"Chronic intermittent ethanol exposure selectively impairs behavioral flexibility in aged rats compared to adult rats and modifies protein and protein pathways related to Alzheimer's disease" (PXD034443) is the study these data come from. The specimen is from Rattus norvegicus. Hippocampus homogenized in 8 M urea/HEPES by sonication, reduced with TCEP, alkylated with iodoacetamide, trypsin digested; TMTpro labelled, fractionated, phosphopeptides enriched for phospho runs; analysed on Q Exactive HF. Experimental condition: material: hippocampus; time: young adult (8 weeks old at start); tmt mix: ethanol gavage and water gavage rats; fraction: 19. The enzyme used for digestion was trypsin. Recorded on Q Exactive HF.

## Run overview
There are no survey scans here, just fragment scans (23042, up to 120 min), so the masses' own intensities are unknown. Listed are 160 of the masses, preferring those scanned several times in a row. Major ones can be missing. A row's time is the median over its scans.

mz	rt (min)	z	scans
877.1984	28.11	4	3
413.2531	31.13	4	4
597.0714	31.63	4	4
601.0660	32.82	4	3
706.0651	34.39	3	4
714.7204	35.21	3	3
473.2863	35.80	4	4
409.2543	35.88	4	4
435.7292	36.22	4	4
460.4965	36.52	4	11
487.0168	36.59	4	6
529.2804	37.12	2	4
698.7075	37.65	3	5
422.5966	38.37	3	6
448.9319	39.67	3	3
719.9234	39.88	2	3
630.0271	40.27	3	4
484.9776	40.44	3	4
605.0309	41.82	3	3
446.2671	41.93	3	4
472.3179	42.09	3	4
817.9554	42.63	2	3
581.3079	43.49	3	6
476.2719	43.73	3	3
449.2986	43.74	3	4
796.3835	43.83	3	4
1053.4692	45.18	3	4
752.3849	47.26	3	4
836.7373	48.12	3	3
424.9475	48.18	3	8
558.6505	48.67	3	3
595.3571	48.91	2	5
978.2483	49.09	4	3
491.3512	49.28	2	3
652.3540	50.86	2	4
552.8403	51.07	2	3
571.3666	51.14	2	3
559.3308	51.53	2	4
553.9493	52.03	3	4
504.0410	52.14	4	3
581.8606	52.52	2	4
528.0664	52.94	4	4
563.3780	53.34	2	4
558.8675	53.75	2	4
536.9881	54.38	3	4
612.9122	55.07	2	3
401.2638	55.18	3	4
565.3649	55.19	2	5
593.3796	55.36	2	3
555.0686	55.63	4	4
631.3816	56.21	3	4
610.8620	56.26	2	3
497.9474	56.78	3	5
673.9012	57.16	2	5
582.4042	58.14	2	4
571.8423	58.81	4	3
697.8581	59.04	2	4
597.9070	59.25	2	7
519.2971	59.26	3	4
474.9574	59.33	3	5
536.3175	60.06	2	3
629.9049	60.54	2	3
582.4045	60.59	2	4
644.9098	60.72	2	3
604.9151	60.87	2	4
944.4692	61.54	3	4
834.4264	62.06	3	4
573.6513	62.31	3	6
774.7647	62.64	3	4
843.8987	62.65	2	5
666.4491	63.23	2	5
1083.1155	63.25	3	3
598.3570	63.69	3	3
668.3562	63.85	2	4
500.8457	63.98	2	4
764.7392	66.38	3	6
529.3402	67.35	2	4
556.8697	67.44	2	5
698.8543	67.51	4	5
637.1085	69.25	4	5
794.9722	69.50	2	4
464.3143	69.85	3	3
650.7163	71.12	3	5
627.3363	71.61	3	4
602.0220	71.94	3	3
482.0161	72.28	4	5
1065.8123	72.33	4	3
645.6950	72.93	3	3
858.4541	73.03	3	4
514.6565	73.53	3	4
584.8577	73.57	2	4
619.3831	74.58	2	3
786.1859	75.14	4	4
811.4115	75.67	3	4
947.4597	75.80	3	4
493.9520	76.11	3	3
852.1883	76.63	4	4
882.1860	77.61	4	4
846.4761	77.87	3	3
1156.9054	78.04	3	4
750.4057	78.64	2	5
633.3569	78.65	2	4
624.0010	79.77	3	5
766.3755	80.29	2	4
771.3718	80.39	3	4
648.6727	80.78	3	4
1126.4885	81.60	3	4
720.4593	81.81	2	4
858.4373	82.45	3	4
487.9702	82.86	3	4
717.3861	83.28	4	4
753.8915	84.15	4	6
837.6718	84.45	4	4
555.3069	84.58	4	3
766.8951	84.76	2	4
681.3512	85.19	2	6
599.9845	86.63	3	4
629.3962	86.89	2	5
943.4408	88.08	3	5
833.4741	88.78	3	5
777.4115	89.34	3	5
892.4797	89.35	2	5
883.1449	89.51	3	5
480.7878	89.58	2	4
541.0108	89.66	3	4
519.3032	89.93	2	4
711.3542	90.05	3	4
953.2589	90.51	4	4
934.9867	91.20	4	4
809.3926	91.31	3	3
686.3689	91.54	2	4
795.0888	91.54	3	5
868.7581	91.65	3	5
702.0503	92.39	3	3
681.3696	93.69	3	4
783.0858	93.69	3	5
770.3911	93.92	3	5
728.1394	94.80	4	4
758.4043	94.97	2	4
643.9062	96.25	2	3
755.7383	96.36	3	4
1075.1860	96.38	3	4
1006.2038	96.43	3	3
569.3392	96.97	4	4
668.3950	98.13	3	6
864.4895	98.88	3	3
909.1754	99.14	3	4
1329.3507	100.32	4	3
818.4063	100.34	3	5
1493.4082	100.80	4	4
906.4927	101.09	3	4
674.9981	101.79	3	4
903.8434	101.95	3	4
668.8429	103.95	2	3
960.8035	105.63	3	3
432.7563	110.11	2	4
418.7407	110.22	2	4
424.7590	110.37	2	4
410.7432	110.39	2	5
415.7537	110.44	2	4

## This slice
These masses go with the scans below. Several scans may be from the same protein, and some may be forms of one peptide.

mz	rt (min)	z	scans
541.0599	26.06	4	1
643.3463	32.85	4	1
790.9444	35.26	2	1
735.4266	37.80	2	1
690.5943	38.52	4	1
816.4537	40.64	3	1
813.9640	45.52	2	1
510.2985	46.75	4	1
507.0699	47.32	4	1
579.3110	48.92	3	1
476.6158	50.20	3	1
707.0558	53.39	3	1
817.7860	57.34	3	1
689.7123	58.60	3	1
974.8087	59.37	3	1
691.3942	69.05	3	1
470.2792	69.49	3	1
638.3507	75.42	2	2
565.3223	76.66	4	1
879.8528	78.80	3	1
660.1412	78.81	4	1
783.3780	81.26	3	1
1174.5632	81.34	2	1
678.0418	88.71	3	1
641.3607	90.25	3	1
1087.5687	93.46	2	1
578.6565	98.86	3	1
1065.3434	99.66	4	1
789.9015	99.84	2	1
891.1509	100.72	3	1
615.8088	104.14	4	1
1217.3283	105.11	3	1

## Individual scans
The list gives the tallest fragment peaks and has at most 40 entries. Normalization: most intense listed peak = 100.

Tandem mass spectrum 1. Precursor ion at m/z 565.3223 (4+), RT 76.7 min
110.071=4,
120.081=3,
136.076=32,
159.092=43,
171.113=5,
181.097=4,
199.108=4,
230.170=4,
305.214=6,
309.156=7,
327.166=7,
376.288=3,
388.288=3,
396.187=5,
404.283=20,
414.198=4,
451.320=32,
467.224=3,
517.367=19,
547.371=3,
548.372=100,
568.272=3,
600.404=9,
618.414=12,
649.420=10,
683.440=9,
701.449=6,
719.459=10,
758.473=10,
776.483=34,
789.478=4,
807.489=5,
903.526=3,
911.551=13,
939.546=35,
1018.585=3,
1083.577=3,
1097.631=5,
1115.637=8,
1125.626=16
Candidates:
* (tmtpro)-VLTTGYWPTQSATPK(tmtpro) - 0.99
Source protein: Cullin-3 (Cul3, B5DF89)
Peak assignments:
ion	m/z
immonium Y	136.076
immonium W	159.092
int. PT-CO	171.113
int. PT-H2O	181.097
int. PT	199.108
whole tag	305.214
int. PTQ-H2O	309.156
int. PTQ	327.166
a1	376.288
b1	404.283
int. PTQS	414.198
y1	451.320
b2	517.367
y2	548.372
b3-H2O	600.404
b3	618.414
y3	649.420
b4-H2O	701.449
b4	719.459
b5-H2O	758.473
b5	776.483
y5-H2O	789.478
y5	807.489
a6	911.551
b6	939.546
y7-H2O	1018.585
a7	1097.631
y8-H2O	1115.637
b7	1125.626

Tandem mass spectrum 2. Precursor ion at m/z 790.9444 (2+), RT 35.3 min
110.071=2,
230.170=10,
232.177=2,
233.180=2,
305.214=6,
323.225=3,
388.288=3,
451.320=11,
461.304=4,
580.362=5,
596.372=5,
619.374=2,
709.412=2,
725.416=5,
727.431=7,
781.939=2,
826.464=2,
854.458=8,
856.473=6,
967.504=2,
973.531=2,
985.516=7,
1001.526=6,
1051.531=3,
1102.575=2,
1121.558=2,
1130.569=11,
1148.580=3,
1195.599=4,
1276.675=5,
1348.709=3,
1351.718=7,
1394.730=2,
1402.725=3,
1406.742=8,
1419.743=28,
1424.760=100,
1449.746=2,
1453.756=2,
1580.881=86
Candidates:
* YK(tmtpro)EEFEK(tmtpro) - 0.99
Source protein: LIM and SH3 domain protein 1 (Lasp1, Q99MZ8)
Peak assignments:
ion	m/z
whole tag	305.214
y1	451.320
y2	580.362
b2	596.372
y6(2+)	709.412
b3	725.416
y3	727.431
p-H2O(2+)	781.939
a4	826.464
b4	854.458
y4	856.473
y5-H2O	967.504
a5	973.531
y5	985.516
b5	1001.526
a6	1102.575
b6	1130.569
p	1580.881

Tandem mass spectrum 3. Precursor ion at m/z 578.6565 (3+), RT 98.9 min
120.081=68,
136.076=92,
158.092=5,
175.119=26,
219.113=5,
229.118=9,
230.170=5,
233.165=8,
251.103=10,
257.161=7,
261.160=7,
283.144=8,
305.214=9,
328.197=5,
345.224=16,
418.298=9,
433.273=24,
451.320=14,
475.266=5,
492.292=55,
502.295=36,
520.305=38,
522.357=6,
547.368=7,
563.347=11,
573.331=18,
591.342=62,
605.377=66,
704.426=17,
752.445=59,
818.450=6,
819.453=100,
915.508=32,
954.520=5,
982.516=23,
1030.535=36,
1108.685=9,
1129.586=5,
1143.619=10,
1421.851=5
Candidates:
* (tmtpro)-QSALDYFLFAVR - 0.99
Source protein: Opioid growth factor receptor (Ogfr, Q9QXY4)
Peak assignments:
ion	m/z
immonium F	120.081
immonium Y	136.076
y1-NH3	158.092
y1	175.119
int. FA	219.113
int. LD	229.118
int. FL-CO	233.165
y2-NH3	257.161
int. FL	261.160
whole tag	305.214
y3-NH3	328.197
y3	345.224
b1	433.273
y4-NH3	475.266
y4	492.292
b2-H2O	502.295
b2	520.305
a3	563.347
b3-H2O	573.331
b3	591.342
y5	605.377
b4	704.426
y6	752.445
b5	819.453
y7	915.508
a6	954.520
b6	982.516
y8	1030.535
b7	1129.586
y9	1143.619

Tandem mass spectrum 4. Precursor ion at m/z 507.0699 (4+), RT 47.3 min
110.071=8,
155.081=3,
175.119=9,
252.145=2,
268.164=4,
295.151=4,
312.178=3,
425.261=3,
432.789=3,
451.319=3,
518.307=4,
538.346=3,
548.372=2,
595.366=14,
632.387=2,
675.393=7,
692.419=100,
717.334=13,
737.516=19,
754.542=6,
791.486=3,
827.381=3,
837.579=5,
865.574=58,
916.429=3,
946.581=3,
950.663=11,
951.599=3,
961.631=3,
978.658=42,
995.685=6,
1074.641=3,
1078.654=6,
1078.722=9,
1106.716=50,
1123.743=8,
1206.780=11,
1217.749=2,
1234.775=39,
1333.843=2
Candidates:
* (tmtpro)-K(tmtpro)QLQQVPGLLHR - 0.99
Source protein: Tubulin tyrosine ligase like 12 (Ttll12, D4A1Q9)
Peak assignments:
ion	m/z
immonium H	110.071
int. PG	155.081
y1	175.119
int. PGL	268.164
y2-NH3	295.151
y2	312.178
y3	425.261
int. PGLLH	518.307
y4	538.346
y5	595.366
y6-NH3	675.393
y6	692.419
b1	737.516
y7	791.486
a2	837.579
b2	865.574
a3	950.663
b3-NH3	961.631
b3	978.658
a4	1078.722
b4	1106.716
a5	1206.780
b5-NH3	1217.749
b5	1234.775
b6	1333.843

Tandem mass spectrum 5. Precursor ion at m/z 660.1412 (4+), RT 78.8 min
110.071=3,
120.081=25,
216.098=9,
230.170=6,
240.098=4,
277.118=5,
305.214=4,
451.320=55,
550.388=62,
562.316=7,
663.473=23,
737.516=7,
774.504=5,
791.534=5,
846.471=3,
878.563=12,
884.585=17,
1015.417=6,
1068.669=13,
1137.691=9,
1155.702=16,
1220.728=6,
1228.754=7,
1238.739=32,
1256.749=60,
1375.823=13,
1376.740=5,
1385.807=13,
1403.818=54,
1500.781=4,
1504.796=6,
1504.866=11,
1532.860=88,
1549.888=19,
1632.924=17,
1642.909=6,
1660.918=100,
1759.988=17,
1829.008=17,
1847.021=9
Candidates:
* (tmtpro)-K(tmtpro)FPSSTFEQVSQLVK(tmtpro) - 0.99
Source protein: Vitamin D-binding protein (Gc, P04276)
Peak assignments:
ion	m/z
immonium F	120.081
int. SQ	216.098
int. FE	277.118
whole tag	305.214
y1	451.320
y2	550.388
y3	663.473
b1	737.516
y4-NH3	774.504
y4	791.534
y5	878.563
b2	884.585
b4	1068.669
b5-H2O	1137.691
b5	1155.702
a6	1228.754
b6-H2O	1238.739
b6	1256.749
a7	1375.823
b7-H2O	1385.807
b7	1403.818
a8	1504.866
b8	1532.860
a9	1632.924
b9-H2O	1642.909
b9	1660.918
b10	1759.988
b11-H2O	1829.008
b11	1847.021

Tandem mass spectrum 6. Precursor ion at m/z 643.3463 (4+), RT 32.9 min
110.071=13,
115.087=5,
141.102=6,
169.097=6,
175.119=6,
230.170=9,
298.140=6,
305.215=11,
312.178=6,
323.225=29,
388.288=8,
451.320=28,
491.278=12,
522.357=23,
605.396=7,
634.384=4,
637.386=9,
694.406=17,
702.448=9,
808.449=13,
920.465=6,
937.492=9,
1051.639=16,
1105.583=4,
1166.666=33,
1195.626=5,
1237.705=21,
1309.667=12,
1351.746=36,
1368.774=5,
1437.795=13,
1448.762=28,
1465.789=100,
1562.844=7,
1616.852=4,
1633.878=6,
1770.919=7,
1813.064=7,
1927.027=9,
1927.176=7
Candidates:
* (tmtpro)-ADAGK(tmtpro)DANNPAENGDAK(tmtpro) - 0.99
Source protein: Non-histone chromosomal protein HMG-17 (ENSRNOG00000068549, A0A8I6AC51)
Peak assignments:
ion	m/z
int. PA-CO	141.102
int. PA	169.097
int. PAE	298.140
whole tag	305.215
y1	451.320
b2	491.278
y2	522.357
y3	637.386
y4	694.406
y5	808.449
y6-NH3	920.465
y6	937.492
b5	1051.639
y8	1105.583
b6	1166.666
b7	1237.705
b8	1351.746
a9	1437.795
b9-NH3	1448.762
b9	1465.789
b10	1562.844
b11-NH3	1616.852
b11	1633.878

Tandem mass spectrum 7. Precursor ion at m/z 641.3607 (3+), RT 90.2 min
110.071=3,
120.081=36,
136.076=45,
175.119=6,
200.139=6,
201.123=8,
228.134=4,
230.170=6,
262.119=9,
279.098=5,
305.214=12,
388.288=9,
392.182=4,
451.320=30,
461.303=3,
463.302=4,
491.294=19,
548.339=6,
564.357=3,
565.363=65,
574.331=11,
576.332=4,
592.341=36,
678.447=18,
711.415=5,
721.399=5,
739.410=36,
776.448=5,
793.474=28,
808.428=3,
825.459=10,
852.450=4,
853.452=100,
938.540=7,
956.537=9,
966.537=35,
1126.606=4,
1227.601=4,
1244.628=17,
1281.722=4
Candidates:
* (tmtpro)-WTFNLYDINK(tmtpro) - 0.99
Source protein: A-type potassium channel modulatory protein KCNIP1 (Kcnip1, Q8R426)
Peak assignments:
ion	m/z
immonium F	120.081
immonium Y	136.076
int. NL-CO	200.139
int. NL	228.134
int. FN	262.119
int. YD	279.098
whole tag	305.214
int. LYD	392.182
y1	451.320
a1	463.302
b1	491.294
y2-NH3	548.339
y2	565.363
b2-H2O	574.331
b2	592.341
y3	678.447
a3	711.415
b3-H2O	721.399
b3	739.410
y4-NH3	776.448
y4	793.474
a4	825.459
b4	853.452
a5	938.540
y5	956.537
b5	966.537
b7-NH3	1227.601
b7	1244.628

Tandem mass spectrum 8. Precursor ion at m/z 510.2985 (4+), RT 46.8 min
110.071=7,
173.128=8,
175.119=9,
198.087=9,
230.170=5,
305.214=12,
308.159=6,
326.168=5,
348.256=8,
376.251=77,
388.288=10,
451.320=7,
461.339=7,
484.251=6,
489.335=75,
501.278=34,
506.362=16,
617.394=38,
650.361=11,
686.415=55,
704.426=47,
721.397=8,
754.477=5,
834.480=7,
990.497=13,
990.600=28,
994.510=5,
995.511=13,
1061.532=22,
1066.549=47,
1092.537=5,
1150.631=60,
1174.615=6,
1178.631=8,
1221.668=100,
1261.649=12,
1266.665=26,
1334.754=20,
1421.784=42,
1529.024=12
Candidates:
* (tmtpro)-ALQSLAC(cam)GK(tmtpro)PTQR - 0.99
Source protein: Cullin-3 (Cul3, B5DF89)
Peak assignments:
ion	m/z
y1	175.119
whole tag	305.214
a1	348.256
b1	376.251
a2	461.339
y4-NH3	484.251
b2	489.335
y4	501.278
b3	617.394
int. C(cam)GK(tmtpro)	650.361
b4-H2O	686.415
b4	704.426
int. AC(cam)GK(tmtpro)	721.397
y6	990.600
y7	1150.631
y8	1221.668
y9	1334.754
y10	1421.784

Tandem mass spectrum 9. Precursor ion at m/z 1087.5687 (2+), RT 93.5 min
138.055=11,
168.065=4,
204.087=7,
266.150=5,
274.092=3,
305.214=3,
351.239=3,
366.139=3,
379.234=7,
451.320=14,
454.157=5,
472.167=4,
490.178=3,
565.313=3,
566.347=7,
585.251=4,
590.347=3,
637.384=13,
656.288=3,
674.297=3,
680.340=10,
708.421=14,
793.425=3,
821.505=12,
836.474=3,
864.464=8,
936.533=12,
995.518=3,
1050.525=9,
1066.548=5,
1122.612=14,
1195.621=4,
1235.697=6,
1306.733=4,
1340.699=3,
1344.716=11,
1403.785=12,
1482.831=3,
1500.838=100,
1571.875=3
Candidates:
* ESDTGLAPPALWDLAADK(tmtpro) - 0.99
Source protein: 26S proteasome regulatory subunit 7 (Psmc2, Q63347)
Peak assignments:
ion	m/z
int. APP	266.150
whole tag	305.214
int. LAPP	379.234
y1	451.320
b5-H2O	472.167
b5	490.178
int. PPALW	565.313
y2	566.347
b6-H2O	585.251
y3	637.384
b7-H2O	656.288
b7	674.297
int. PPALWD	680.340
y4	708.421
y5	821.505
y6	936.533
y7	1122.612
y8	1235.697
y9	1306.733
y10	1403.785
y11-H2O	1482.831
y11	1500.838
y12	1571.875

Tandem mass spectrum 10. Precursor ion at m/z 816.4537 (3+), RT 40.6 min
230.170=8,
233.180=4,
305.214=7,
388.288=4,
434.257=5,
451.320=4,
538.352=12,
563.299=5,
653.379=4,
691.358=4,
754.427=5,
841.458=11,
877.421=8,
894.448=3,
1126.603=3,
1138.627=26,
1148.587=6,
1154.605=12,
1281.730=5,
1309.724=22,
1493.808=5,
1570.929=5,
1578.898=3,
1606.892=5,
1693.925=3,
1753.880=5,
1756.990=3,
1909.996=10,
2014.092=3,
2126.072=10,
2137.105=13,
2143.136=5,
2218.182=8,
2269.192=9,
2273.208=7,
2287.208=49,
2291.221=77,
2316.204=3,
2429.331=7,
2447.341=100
Candidates:
* (tmtpro)-EEQGEK(tmtpro)PSLSTDSK(tmtpro) - 0.99
Source protein: Pecanex-like protein 1 (Pcnx1, E9PSU6)
Peak assignments:
ion	m/z
whole tag	305.214
b1	434.257
y1	451.320
y2	538.352
b2	563.299
y3	653.379
b3	691.358
y4	754.427
y5	841.458
b5	877.421
y8	1138.627
a6	1281.730
b6	1309.724
b8	1493.808
y9	1570.929
a9	1578.898
b9	1606.892
b10	1693.925
y11	1756.990
b12	1909.996
y13	2014.092
p	2447.341

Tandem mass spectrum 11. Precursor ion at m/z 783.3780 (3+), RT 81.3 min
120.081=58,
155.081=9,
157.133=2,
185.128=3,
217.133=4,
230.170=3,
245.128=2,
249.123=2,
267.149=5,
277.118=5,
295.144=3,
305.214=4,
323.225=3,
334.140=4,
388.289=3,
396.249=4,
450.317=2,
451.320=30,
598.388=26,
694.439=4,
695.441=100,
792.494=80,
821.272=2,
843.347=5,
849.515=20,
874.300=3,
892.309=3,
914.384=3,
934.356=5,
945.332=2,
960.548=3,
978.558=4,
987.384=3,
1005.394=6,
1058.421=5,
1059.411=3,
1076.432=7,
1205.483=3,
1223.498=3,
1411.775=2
Candidates:
* LATGSDDNC(cam)AAFFEGPPFK(tmtpro) - 0.99
Source protein: WD repeat-containing protein 1 (Wdr1, Q5RKI0)
Peak assignments:
ion	m/z
immonium F	120.081
int. GP	155.081
a2	157.133
b2	185.128
int. PF-CO	217.133
int. PF	245.128
int. FE-CO	249.123
int. FF-CO	267.149
int. FE	277.118
int. FF	295.144
whole tag	305.214
int. FEG	334.140
y1	451.320
y2	598.388
y3	695.441
y4	792.494
y5	849.515
b9	934.356
y6-H2O	960.548
y6	978.558
b10-H2O	987.384
b10	1005.394
b11-H2O	1058.421
b11-NH3	1059.411
b11	1076.432
b12-H2O	1205.483
b12	1223.498

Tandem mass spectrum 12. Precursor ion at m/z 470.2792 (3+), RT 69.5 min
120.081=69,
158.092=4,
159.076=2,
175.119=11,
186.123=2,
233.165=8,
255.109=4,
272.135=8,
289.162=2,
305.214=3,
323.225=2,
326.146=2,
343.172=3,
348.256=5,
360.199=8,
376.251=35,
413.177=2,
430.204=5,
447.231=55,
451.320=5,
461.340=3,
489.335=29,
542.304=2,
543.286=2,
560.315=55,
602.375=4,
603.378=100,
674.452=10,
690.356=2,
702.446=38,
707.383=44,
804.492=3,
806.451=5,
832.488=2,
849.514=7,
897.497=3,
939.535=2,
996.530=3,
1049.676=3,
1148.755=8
Candidates:
* (tmtpro)-AINVFISANR - 0.99
Source protein: Programmed cell death protein 10 (Pdcd10, Q6NX65)
Peak assignments:
ion	m/z
immonium F	120.081
y1-NH3	158.092
int. SA	159.076
y1	175.119
y2-NH3	272.135
y2	289.162
whole tag	305.214
y3-NH3	343.172
a1	348.256
y3	360.199
b1	376.251
y4-NH3	430.204
y4	447.231
a2	461.340
b2	489.335
y5-H2O	542.304
y5-NH3	543.286
y5	560.315
b3	603.378
a4	674.452
y6-NH3	690.356
b4	702.446
y6	707.383
y7	806.451
b5-NH3	832.488
b5	849.514

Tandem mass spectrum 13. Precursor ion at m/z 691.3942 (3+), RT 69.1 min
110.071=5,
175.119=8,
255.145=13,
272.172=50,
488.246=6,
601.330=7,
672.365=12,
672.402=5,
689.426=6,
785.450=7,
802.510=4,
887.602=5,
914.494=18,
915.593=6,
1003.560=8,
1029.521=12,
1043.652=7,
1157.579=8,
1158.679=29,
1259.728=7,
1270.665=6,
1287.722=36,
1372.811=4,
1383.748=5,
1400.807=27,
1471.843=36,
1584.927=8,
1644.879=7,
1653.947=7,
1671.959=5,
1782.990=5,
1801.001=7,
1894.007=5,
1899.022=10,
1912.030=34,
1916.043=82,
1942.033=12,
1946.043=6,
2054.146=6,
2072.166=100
Candidates:
* (tmtpro)-RVELLQDELALSEPR - 0.99
Source protein: Protein phosphatase 1 regulatory subunit 21 (Ppp1r21, F1LYZ8)
Peak assignments:
ion	m/z
y1	175.119
y2-NH3	255.145
y2	272.172
y4	488.246
y5	601.330
y6	672.365
b3-NH3	672.402
b3	689.426
y7	785.450
b4	802.510
a5	887.602
y8	914.494
b5	915.593
y9	1029.521
b6	1043.652
y10	1157.579
b7	1158.679
a8	1259.728
y11	1270.665
b8	1287.722
a9	1372.811
y12	1383.748
b9	1400.807
b10	1471.843
b11	1584.927
b12-H2O	1653.947
b12	1671.959
b13-H2O	1782.990
b13	1801.001
p	2072.166

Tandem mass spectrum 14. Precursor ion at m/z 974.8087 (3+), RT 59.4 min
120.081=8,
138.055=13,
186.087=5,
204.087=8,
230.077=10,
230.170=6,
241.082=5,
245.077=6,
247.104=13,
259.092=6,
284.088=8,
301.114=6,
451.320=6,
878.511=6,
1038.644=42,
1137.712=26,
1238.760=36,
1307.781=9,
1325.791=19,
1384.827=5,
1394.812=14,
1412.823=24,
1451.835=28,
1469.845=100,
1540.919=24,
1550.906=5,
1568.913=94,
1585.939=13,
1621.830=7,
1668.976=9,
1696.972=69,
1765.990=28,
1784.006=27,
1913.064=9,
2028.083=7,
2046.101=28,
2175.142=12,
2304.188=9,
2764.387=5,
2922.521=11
Candidates:
* (tmtpro)-K(tmtpro)VSDVTSSGVQSFDEEEGDANN - 0.99
Source protein: Protein FAM131B (Fam131b, Q568Z1)
Peak assignments:
ion	m/z
immonium F	120.081
int. AN	186.087
y2-NH3	230.077
int. EE-H2O	241.082
int. DE	245.077
y2	247.104
int. EE	259.092
y3-NH3	301.114
b4	1038.644
b5	1137.712
b6	1238.760
b7-H2O	1307.781
b7	1325.791
a8	1384.827
b8-H2O	1394.812
b8	1412.823
b9-H2O	1451.835
b9	1469.845
a10	1540.919
b10-H2O	1550.906
b10	1568.913
a11	1668.976
b11	1696.972
b12-H2O	1765.990
b12	1784.006
b13-H2O	1913.064
b14-H2O	2028.083
b14	2046.101
b15	2175.142
b16	2304.188

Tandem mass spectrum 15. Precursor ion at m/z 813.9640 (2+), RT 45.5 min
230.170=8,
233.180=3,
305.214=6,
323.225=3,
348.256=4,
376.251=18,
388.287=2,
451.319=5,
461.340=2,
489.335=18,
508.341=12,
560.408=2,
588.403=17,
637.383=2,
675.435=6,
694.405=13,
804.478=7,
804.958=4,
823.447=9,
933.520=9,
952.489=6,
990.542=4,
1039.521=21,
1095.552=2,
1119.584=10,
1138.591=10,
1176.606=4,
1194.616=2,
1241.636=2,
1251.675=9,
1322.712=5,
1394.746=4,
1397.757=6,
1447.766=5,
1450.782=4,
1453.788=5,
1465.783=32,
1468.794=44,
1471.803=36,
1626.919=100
Candidates:
* (tmtpro)-ALVSEEGEGK(tmtpro) - 0.99
Source protein: Cullin-3 (Cul3, B5DF89)
Peak assignments:
ion	m/z
whole tag	305.214
a1	348.256
b1	376.251
y1	451.319
a2	461.340
b2	489.335
y2	508.341
a3	560.408
b3	588.403
y3	637.383
b4	675.435
y4	694.405
b5	804.478
p-H2O(2+)	804.958
y5	823.447
b6	933.520
y6	952.489
b7	990.542
y7	1039.521
b8	1119.584
y8	1138.591
b9	1176.606
y9	1251.675
p	1626.919

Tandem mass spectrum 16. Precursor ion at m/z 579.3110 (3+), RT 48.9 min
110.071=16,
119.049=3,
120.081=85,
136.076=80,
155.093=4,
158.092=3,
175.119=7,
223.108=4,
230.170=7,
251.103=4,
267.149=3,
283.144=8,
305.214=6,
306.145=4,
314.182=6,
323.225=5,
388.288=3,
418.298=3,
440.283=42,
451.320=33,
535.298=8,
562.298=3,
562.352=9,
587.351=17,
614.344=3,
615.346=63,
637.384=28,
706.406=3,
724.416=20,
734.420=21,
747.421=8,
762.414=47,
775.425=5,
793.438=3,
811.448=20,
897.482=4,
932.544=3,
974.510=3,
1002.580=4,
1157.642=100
Candidates:
* (tmtpro)-YFFYSSGEK(tmtpro) - 0.99
Source protein: Glycogen synthase kinase-3 alpha (Gsk3a, P18265) (or a close relative)
Peak assignments:
ion	m/z
immonium F	120.081
immonium Y	136.076
int. YS-CO	223.108
int. YS	251.103
whole tag	305.214
a1	440.283
y1	451.320
y2-H2O	562.352
a2	587.351
b2	615.346
y3	637.384
y4-H2O	706.406
y4	724.416
a3	734.420
b3	762.414
y5-H2O	793.438
y5	811.448
y6	974.510

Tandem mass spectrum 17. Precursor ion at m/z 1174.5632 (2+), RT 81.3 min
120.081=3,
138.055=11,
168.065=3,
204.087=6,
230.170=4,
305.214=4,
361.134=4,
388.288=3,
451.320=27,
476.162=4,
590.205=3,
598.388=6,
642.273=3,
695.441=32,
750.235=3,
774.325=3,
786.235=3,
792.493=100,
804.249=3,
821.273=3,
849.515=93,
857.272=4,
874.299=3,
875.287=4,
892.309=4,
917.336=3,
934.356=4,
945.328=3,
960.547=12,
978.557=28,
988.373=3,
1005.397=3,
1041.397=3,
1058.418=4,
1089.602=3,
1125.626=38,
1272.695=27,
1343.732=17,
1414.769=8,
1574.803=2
The same neutral mass as scan 11, in a different charge state and at about the same time. Recurring here: scan 11's b9, b10, y1, y2, y3, y4, y5 and y6.
Candidates:
* LATGSDDNC(cam)AAFFEGPPFK(tmtpro) - 0.99
Source protein: WD repeat-containing protein 1 (Wdr1, Q5RKI0)
Peak assignments:
ion	m/z
immonium F	120.081
whole tag	305.214
int. TGSD	361.134
y1	451.320
y2	598.388
b7-H2O	642.273
y3	695.441
b8	774.325
y4	792.493
y5	849.515
b9-NH3	917.336
b9	934.356
y6-H2O	960.547
y6	978.557
b10-NH3	988.373
b10	1005.397
b11-H2O	1058.418
y7	1125.626
y8	1272.695
y9	1343.732
y10	1414.769
y11	1574.803

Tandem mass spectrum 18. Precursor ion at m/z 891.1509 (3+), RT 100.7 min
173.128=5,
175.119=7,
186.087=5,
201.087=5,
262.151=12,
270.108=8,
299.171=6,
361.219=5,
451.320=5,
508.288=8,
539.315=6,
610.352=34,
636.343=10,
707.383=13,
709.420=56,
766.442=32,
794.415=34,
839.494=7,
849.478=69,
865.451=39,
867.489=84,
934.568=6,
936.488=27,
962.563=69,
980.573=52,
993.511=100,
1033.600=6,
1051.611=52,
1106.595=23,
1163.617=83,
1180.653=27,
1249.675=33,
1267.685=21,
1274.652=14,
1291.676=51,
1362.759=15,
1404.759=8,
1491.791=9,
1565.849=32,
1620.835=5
Candidates:
* (tmtpro)-SFAVGTLAESIQGLGAASAQFVSR - 0.99
Source protein: Importin 4 (Predicted), isoform CRA_b (Ipo4, A6KH24)
Peak assignments:
ion	m/z
y1	175.119
int. QG	186.087
int. AE	201.087
y2	262.151
int. IQG	299.171
y3	361.219
y4	508.288
b2	539.315
b3	610.352
y5	636.343
y6	707.383
b4	709.420
b5	766.442
y7	794.415
a6	839.494
b6-H2O	849.478
y8	865.451
b6	867.489
y9	936.488
b7-H2O	962.563
b7	980.573
y10	993.511
b8-H2O	1033.600
b8	1051.611
y11	1106.595
y12	1163.617
b9	1180.653
b10-H2O	1249.675
b10	1267.685
y13-NH3	1274.652
y13	1291.676
b11-H2O	1362.759
y14	1404.759
y15	1491.791
b13	1565.849
y16	1620.835

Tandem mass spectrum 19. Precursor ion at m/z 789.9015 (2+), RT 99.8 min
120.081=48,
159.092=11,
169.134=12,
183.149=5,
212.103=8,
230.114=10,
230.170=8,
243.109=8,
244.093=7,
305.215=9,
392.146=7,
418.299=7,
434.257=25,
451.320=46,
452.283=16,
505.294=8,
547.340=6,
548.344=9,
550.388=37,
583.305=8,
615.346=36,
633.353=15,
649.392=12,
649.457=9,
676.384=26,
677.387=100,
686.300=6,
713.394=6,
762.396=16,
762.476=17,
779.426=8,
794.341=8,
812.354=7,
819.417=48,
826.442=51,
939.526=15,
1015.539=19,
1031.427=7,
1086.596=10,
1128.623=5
Candidates:
* (tmtpro)-FYPNLFMTQN - 0.99
Source protein: Vacuolar protein-sorting-associated protein 36 (Vps36, P0C0A2)
Peak assignments:
ion	m/z
immonium F	120.081
y2-H2O	243.109
y2-NH3	244.093
whole tag	305.215
b1	452.283
b2	615.346
b4	826.442
b5	939.526
b6	1086.596

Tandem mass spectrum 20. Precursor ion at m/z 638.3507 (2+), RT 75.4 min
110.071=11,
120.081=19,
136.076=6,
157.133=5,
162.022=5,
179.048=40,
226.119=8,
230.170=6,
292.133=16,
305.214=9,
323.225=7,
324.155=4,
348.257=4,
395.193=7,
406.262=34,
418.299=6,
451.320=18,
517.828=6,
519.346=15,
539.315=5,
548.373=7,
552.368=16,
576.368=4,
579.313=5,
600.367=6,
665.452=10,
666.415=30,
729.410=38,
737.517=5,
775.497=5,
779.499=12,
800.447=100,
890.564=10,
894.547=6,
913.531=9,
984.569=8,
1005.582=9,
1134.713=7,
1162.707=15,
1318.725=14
Candidates:
* (tmtpro)-TPPEAIALC(cam) - 0.99
Source protein: Glycogen synthase kinase-3 alpha (Gsk3a, P18265) (or a close relative)
Peak assignments:
ion	m/z
y1	179.048
y2	292.133
whole tag	305.214
int. PPE	324.155
int. PPEA	395.193
b1	406.262
int. PPEAIA	579.313
b3	600.367
b4	729.410
b5	800.447
b6	913.531
b7	984.569

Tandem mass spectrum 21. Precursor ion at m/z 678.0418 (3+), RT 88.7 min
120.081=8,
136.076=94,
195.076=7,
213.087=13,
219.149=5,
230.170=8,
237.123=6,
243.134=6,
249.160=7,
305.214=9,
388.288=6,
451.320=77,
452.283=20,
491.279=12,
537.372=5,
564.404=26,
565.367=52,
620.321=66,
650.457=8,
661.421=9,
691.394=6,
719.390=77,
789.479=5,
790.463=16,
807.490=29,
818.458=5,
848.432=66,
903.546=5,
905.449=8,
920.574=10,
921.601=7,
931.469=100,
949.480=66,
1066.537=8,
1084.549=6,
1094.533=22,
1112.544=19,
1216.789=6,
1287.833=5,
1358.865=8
Candidates:
* (tmtpro)-ADEVETYLENLK(tmtpro) - 0.99
Source protein: Transmembrane protein 87A (Predicted) (Tmem87a, A6HPI7)
Peak assignments:
ion	m/z
immonium Y	136.076
int. LE	243.134
whole tag	305.214
y1	451.320
b2	491.279
y2	564.404
b3	620.321
y3-NH3	661.421
a4	691.394
b4	719.390
y4-H2O	789.479
y4-NH3	790.463
y4	807.490
b5	848.432
y5-NH3	903.546
y5	920.574
b6-H2O	931.469
b6	949.480
a7	1084.549
b7-H2O	1094.533
b7	1112.544

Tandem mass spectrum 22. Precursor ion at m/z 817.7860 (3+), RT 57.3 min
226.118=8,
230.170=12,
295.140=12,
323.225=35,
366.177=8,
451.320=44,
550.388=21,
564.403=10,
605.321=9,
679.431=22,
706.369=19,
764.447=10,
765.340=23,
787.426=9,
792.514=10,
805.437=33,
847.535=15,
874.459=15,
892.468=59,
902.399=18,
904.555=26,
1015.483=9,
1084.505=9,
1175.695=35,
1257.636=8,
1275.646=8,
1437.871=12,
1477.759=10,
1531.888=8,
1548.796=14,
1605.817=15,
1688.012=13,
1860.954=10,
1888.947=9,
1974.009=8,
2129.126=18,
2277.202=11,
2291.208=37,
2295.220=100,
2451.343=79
Candidates:
* (tmtpro)-DGQTVSPQSAPATNLEVK(tmtpro) selected as M+1 - 0.99
Source protein: Electroneutral sodium bicarbonate exchanger 1 (Slc4a8, Q6RVG2)
Peak assignments:
ion	m/z
y1	451.320
y2	550.388
b3	605.321
y3	679.431
b4	706.369
b5-H2O	787.426
y4	792.514
b5	805.437
b6-H2O	874.459
b6	892.468
y8	1175.695
b10-H2O	1257.636
b10	1275.646

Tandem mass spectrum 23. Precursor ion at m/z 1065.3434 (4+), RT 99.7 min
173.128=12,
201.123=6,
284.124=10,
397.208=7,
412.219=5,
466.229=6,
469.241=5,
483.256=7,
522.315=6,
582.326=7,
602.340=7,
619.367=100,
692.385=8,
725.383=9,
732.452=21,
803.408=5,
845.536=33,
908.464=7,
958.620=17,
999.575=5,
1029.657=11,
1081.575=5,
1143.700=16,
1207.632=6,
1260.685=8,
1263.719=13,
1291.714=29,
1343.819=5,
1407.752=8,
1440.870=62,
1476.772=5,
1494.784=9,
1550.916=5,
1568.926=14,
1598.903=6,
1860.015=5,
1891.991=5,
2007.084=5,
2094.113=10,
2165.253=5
Candidates:
* SLGTQLPNNRPLPPLFNFSPGELSIQPSLNAILIPPHLR - 0.90
Source protein: Glycogen synthase kinase-3 alpha (Gsk3a, P18265)
Peak assignments:
ion	m/z
a2	173.128
b2	201.123
int. PGE	284.124
int. PGEL	397.208
int. PSLN	412.219
b5-H2O	469.241
int. PSLNA	483.256
y4	522.315
b6-H2O	582.326
y5-NH3	602.340
y5	619.367
int. PNNRPL	692.385
y6	732.452
y7	845.536
y8	958.620
y9	1029.657
b10	1081.575
y10	1143.700
a12	1263.719
b12	1291.714
y12	1343.819
y13	1440.870
y14-H2O	1550.916
y14	1568.926
b15	1598.903
b17	1860.015
b18	2007.084
b19	2094.113
y20	2165.253

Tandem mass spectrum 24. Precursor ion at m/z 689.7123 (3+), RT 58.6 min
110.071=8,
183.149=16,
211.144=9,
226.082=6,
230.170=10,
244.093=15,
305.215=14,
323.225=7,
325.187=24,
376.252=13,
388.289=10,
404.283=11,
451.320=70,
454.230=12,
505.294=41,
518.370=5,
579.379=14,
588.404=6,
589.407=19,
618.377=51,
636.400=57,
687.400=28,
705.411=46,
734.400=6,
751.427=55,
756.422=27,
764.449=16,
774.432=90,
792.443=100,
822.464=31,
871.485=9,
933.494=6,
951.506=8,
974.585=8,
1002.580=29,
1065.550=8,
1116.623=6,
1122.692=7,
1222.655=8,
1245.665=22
Candidates:
* (tmtpro)-AELSSPLNEADGQK(tmtpro) - 0.99
Source protein: BBSome complex member BBS2 (Bbs2, Q99MH9)
Peak assignments:
ion	m/z
int. PL-CO	183.149
int. PL	211.144
int. NE-H2O	226.082
int. NE	244.093
whole tag	305.215
int. PLN	325.187
b1	376.252
y1	451.320
int. PLNE	454.230
b2	505.294
y2	579.379
b3	618.377
y3	636.400
b4-H2O	687.400
b4	705.411
y4-NH3	734.400
y4	751.427
a5	764.449
b5-H2O	774.432
b5	792.443
y5	822.464
b6-H2O	871.485
y6-H2O	933.494
y6	951.506
a7	974.585
b7	1002.580
y7	1065.550
b8	1116.623
b9	1245.665

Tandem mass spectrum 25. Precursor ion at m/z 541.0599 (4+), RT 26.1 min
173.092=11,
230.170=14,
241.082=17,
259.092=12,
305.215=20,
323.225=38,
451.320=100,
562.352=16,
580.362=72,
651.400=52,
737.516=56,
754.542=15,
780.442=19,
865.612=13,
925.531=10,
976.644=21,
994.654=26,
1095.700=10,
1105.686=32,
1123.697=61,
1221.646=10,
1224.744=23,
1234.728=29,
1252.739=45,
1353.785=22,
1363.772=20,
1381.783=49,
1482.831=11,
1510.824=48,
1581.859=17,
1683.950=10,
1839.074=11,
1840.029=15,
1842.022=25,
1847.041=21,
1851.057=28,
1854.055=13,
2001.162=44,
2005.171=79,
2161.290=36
Candidates:
* K(tmtpro)K(tmtpro)EEEEEAEK(tmtpro) - 0.98
Source protein: Electroneutral sodium bicarbonate exchanger 1 (Slc4a8, Q6RVG2)
Peak assignments:
ion	m/z
int. EE-H2O	241.082
int. EE	259.092
whole tag	305.215
y1	451.320
b4(2+)	562.352
y2	580.362
y3	651.400
y4	780.442
b2	865.612
b3-H2O	976.644
b3	994.654
a4	1095.700
b4-H2O	1105.686
b4	1123.697
a5	1224.744
b5-H2O	1234.728
b5	1252.739
a6	1353.785
b6-H2O	1363.772
b6	1381.783
a7	1482.831
b7	1510.824
b8	1581.859

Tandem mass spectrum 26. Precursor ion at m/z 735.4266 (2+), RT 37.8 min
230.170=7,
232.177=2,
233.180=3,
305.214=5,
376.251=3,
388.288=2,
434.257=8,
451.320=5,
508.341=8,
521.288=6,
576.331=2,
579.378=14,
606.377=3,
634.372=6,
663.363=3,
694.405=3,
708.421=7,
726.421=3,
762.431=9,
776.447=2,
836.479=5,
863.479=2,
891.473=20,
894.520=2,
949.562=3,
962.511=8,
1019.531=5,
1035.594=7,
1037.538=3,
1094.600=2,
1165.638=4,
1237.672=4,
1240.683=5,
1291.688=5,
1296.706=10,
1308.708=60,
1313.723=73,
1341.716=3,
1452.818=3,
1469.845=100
Candidates:
* (tmtpro)-ESLQEAGK(tmtpro) - 0.90
Peak assignments:
ion	m/z
whole tag	305.214
b1	434.257
y1	451.320
y2	508.341
b2	521.288
y3	579.378
a3	606.377
b3	634.372
y4	708.421
p-H2O(2+)	726.421
b4	762.431
y5	836.479
a5	863.479
b5	891.473
y6	949.562
b6	962.511
b7	1019.531
p	1469.845

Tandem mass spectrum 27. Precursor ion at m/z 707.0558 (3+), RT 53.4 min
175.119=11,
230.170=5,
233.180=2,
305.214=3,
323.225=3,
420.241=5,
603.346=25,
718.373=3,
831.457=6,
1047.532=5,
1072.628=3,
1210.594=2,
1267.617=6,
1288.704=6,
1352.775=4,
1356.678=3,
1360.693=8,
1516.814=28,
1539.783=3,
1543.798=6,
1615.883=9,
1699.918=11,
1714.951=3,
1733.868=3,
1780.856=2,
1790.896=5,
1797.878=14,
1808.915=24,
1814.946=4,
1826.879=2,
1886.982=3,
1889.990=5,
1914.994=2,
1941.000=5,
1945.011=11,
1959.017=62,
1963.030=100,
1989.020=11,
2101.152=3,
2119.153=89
Candidates:
* (tmtpro)-DK(tmtpro)GYSELDVVTER - 0.99
Source protein: Spermatogenesis-associated protein 2 (Spata2, Q66HP6)
Peak assignments:
ion	m/z
y1	175.119
whole tag	305.214
b1	420.241
y5	603.346
y6	718.373
y7	831.457
y9	1047.532
b4	1072.628
y10	1210.594
y11	1267.617
b6	1288.704
b8	1516.814
b9	1615.883
y12	1699.918
b10	1714.951
p	2119.153

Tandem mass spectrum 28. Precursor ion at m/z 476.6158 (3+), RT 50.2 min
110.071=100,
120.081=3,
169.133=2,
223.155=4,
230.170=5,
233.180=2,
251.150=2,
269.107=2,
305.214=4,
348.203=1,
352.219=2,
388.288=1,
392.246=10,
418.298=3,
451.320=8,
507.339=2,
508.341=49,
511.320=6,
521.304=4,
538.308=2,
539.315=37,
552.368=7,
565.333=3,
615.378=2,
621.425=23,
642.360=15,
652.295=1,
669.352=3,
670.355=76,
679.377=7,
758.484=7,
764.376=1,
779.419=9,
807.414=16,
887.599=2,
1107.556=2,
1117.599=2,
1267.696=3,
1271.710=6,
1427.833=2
Candidates:
* (tmtpro)-SFMHIGK(tmtpro) - 0.99
Source protein: GDP-mannose 4,6 dehydratase (Gmds, F7FFK9)
Peak assignments:
ion	m/z
immonium H	110.071
immonium F	120.081
int. HI-CO	223.155
int. HI	251.150
int. MH	269.107
whole tag	305.214
b1	392.246
y1	451.320
y2	508.341
a2	511.320
b2-H2O	521.304
b2	539.315
y3	621.425
a3	642.360
b3	670.355
y4	758.484
a4	779.419
b4	807.414
p	1427.833

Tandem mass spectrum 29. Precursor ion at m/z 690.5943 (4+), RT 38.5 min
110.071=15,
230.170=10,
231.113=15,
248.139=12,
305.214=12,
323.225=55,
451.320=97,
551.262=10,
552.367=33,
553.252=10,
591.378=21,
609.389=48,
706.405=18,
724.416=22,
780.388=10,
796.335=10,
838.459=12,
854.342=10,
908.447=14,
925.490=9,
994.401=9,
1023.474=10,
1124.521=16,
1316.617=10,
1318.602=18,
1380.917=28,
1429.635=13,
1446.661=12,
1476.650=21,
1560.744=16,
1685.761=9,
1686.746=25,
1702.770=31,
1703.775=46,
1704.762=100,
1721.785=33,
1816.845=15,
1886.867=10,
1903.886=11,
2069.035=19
Candidates:
* (tmtpro)-QFQGHTDGASC(cam)IDISNDGTK(tmtpro) - 0.90
Source protein: Transducin-like enhancer protein 4 (Tle4, Q07141)
Peak assignments:
ion	m/z
immonium H	110.071
whole tag	305.214
y1	451.320
b7-NH3(2+)	551.262
y2	552.367
y3-H2O	591.378
y3	609.389
y4-H2O	706.405
y4	724.416
y5	838.459
y6	925.490
b10-NH3	1316.617
b11-NH3	1476.650
b13-H2O	1703.775
b13-NH3	1704.762
b13	1721.785
b14-H2O	1816.845
b15-H2O	1903.886

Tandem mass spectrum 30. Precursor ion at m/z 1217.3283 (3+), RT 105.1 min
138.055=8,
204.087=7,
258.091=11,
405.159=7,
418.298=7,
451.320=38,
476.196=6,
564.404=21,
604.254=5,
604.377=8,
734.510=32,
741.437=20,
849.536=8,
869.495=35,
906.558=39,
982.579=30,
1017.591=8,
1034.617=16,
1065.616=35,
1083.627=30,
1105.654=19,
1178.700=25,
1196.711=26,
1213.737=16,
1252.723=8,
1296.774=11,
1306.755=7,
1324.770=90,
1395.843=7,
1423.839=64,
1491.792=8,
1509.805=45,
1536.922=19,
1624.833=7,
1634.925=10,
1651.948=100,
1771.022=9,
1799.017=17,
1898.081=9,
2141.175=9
Candidates:
* (tmtpro)-LWHQLTLQVLDFVQDPC(cam)FAQGDGLIK(tmtpro) - 0.99
Source protein: 26S proteasome non-ATPase regulatory subunit 13 (Psmd13, B0BN93)
Peak assignments:
ion	m/z
int. PC(cam)	258.091
int. PC(cam)F	405.159
b1	418.298
y1	451.320
int. PC(cam)FA	476.196
y2	564.404
int. PC(cam)FAQ	604.254
b2	604.377
y4	734.510
b3	741.437
y5	849.536
b4	869.495
y6	906.558
b5	982.579
y7-NH3	1017.591
y7	1034.617
b6-H2O	1065.616
b6	1083.627
y8	1105.654
b7-H2O	1178.700
b7	1196.711
y9	1252.723
a8	1296.774
b8-H2O	1306.755
b8	1324.770
a9	1395.843
b9	1423.839
y11-H2O	1491.792
y11	1509.805
b10	1536.922
y12	1624.833
b11-NH3	1634.925
b11	1651.948
a12	1771.022
b12	1799.017
b13	1898.081
b15	2141.175

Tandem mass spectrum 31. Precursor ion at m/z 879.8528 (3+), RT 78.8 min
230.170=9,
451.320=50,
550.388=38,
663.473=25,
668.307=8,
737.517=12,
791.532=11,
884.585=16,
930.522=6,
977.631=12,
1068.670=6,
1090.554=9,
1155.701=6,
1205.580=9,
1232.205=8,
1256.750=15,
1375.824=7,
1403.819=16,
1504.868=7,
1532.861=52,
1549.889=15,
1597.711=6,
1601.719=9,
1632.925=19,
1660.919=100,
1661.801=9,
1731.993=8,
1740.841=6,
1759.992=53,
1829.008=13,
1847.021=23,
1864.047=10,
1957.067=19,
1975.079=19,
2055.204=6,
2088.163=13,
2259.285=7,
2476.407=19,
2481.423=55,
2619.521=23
The same neutral mass as scan 5, in a different charge state and at about the same time. The peaks in common include scan 5's b8, b9, b10, b11, y1, y2, y3 and y4.
Candidates:
* (tmtpro)-K(tmtpro)FPSSTFEQVSQLVK(tmtpro) - 0.99
Source protein: Vitamin D-binding protein (Gc, P04276)
Peak assignments:
ion	m/z
y1	451.320
y2	550.388
y3	663.473
b1	737.517
y4	791.532
b2	884.585
y6	977.631
b4	1068.670
b5	1155.701
b6	1256.750
a7	1375.824
b7	1403.819
a8	1504.868
b8	1532.861
a9	1632.925
b9	1660.919
a10	1731.993
b10	1759.992
b11-H2O	1829.008
b11	1847.021
b12-H2O	1957.067
b12	1975.079
b13	2088.163

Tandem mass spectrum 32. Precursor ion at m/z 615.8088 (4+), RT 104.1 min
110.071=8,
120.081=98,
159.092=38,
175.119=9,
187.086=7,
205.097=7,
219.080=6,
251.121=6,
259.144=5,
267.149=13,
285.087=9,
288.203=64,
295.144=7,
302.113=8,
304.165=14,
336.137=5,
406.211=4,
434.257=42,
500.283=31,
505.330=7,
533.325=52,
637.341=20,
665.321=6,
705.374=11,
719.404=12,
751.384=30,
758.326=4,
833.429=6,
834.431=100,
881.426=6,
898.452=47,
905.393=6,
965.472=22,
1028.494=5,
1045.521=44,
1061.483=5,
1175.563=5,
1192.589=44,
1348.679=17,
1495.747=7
Candidates:
* (tmtpro)-EVWDMFGVFFFNHPDLR - 0.99
Source protein: NADH dehydrogenase [ubiquinone] iron-sulfur protein 3, mitochondrial (Ndufs3, D3ZG43)
Peak assignments:
ion	m/z
immonium H	110.071
immonium F	120.081
immonium W	159.092
y1	175.119
int. FG	205.097
int. FF-CO	267.149
y2	288.203
int. FF	295.144
int. WD	302.113
int. FGV	304.165
int. MFG	336.137
b1	434.257
y4	500.283
a2	505.330
b2	533.325
y5	637.341
b3	719.404
y6	751.384
b4	834.431
y7-NH3	881.426
y7	898.452
b5	965.472
y8-NH3	1028.494
y8	1045.521
y9-NH3	1175.563
y9	1192.589
y11	1348.679
y12	1495.747

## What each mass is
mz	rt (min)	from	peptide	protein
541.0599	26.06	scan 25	K(tmtpro)K(tmtpro)EEEEEAEK(tmtpro)	Slc4a8
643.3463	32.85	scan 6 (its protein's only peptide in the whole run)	(tmtpro)-ADAGK(tmtpro)DANNPAENGDAK(tmtpro)	Non-histone chromosomal protein HMG-17 (A0A8I6AC51) (rests on one peptide)
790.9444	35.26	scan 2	YK(tmtpro)EEFEK(tmtpro)	Lasp1
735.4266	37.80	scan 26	(tmtpro)-ESLQEAGK(tmtpro)	-
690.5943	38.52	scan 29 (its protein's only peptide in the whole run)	(tmtpro)-QFQGHTDGASC(cam)IDISNDGTK(tmtpro)	Tle4 (rests on one peptide)
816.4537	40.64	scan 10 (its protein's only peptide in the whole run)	(tmtpro)-EEQGEK(tmtpro)PSLSTDSK(tmtpro)	Pcnx1 (rests on one peptide)
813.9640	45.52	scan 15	(tmtpro)-ALVSEEGEGK(tmtpro)	Cul3
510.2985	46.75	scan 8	(tmtpro)-ALQSLAC(cam)GK(tmtpro)PTQR	Cul3
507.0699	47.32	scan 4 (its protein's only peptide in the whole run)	(tmtpro)-K(tmtpro)QLQQVPGLLHR	Ttll12 (rests on one peptide)
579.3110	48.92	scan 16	(tmtpro)-YFFYSSGEK(tmtpro)	Gsk3a (or a close relative)
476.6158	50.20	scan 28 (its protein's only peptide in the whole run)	(tmtpro)-SFMHIGK(tmtpro)	Gmds (rests on one peptide)
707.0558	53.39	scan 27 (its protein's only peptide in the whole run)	(tmtpro)-DK(tmtpro)GYSELDVVTER	Spata2 (rests on one peptide)
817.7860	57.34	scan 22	(tmtpro)-DGQTVSPQSAPATNLEVK(tmtpro) selected as M+1	Slc4a8
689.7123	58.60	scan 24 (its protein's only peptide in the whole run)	(tmtpro)-AELSSPLNEADGQK(tmtpro)	Bbs2 (rests on one peptide)
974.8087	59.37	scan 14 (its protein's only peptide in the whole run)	(tmtpro)-K(tmtpro)VSDVTSSGVQSFDEEEGDANN	Fam131b (rests on one peptide)
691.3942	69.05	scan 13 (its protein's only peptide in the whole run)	(tmtpro)-RVELLQDELALSEPR	Ppp1r21 (rests on one peptide)
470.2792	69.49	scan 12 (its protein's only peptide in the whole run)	(tmtpro)-AINVFISANR	Pdcd10 (rests on one peptide)
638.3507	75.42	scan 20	(tmtpro)-TPPEAIALC(cam)	Gsk3a (or a close relative)
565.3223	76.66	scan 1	(tmtpro)-VLTTGYWPTQSATPK(tmtpro)	Cul3
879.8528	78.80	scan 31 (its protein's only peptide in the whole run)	(tmtpro)-K(tmtpro)FPSSTFEQVSQLVK(tmtpro)	Gc (rests on one peptide)
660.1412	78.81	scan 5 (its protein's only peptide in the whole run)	(tmtpro)-K(tmtpro)FPSSTFEQVSQLVK(tmtpro)	Gc (rests on one peptide)
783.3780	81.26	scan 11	LATGSDDNC(cam)AAFFEGPPFK(tmtpro)	Wdr1
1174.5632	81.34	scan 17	LATGSDDNC(cam)AAFFEGPPFK(tmtpro)	Wdr1
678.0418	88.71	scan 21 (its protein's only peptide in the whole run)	(tmtpro)-ADEVETYLENLK(tmtpro)	Tmem87a (rests on one peptide)
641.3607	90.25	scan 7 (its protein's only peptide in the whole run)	(tmtpro)-WTFNLYDINK(tmtpro)	Kcnip1 (rests on one peptide)
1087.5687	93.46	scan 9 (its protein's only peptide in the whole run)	ESDTGLAPPALWDLAADK(tmtpro)	Psmc2 (rests on one peptide)
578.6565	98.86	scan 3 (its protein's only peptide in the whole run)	(tmtpro)-QSALDYFLFAVR	Ogfr (rests on one peptide)
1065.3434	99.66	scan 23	SLGTQLPNNRPLPPLFNFSPGELSIQPSLNAILIPPHLR	Gsk3a
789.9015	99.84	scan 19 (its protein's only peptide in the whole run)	(tmtpro)-FYPNLFMTQN	Vps36 (rests on one peptide)
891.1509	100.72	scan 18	(tmtpro)-SFAVGTLAESIQGLGAASAQFVSR	Ipo4
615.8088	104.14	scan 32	(tmtpro)-EVWDMFGVFFFNHPDLR	Ndufs3
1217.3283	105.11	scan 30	(tmtpro)-LWHQLTLQVLDFVQDPC(cam)FAQGDGLIK(tmtpro)	Psmd13

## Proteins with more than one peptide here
- Scans 1, 8 and 15: 3 peptides of Cullin-3 (Cul3, B5DF89). These scans cover residues 327-336, 507-521 and 630-642 of its 768 residues.
- Scans 16, 20 and 23: 3 peptides of Glycogen synthase kinase-3 alpha (Gsk3a, P18265). These scans cover residues 177-185, 372-380 and 408-446 of its 483 residues. 2 of the peptides could also come from a close relative.
- Scans 22 and 25: 2 peptides of Electroneutral sodium bicarbonate exchanger 1 (Slc4a8, Q6RVG2). These scans cover residues 254-271 and 1021-1030 of its 1092 residues.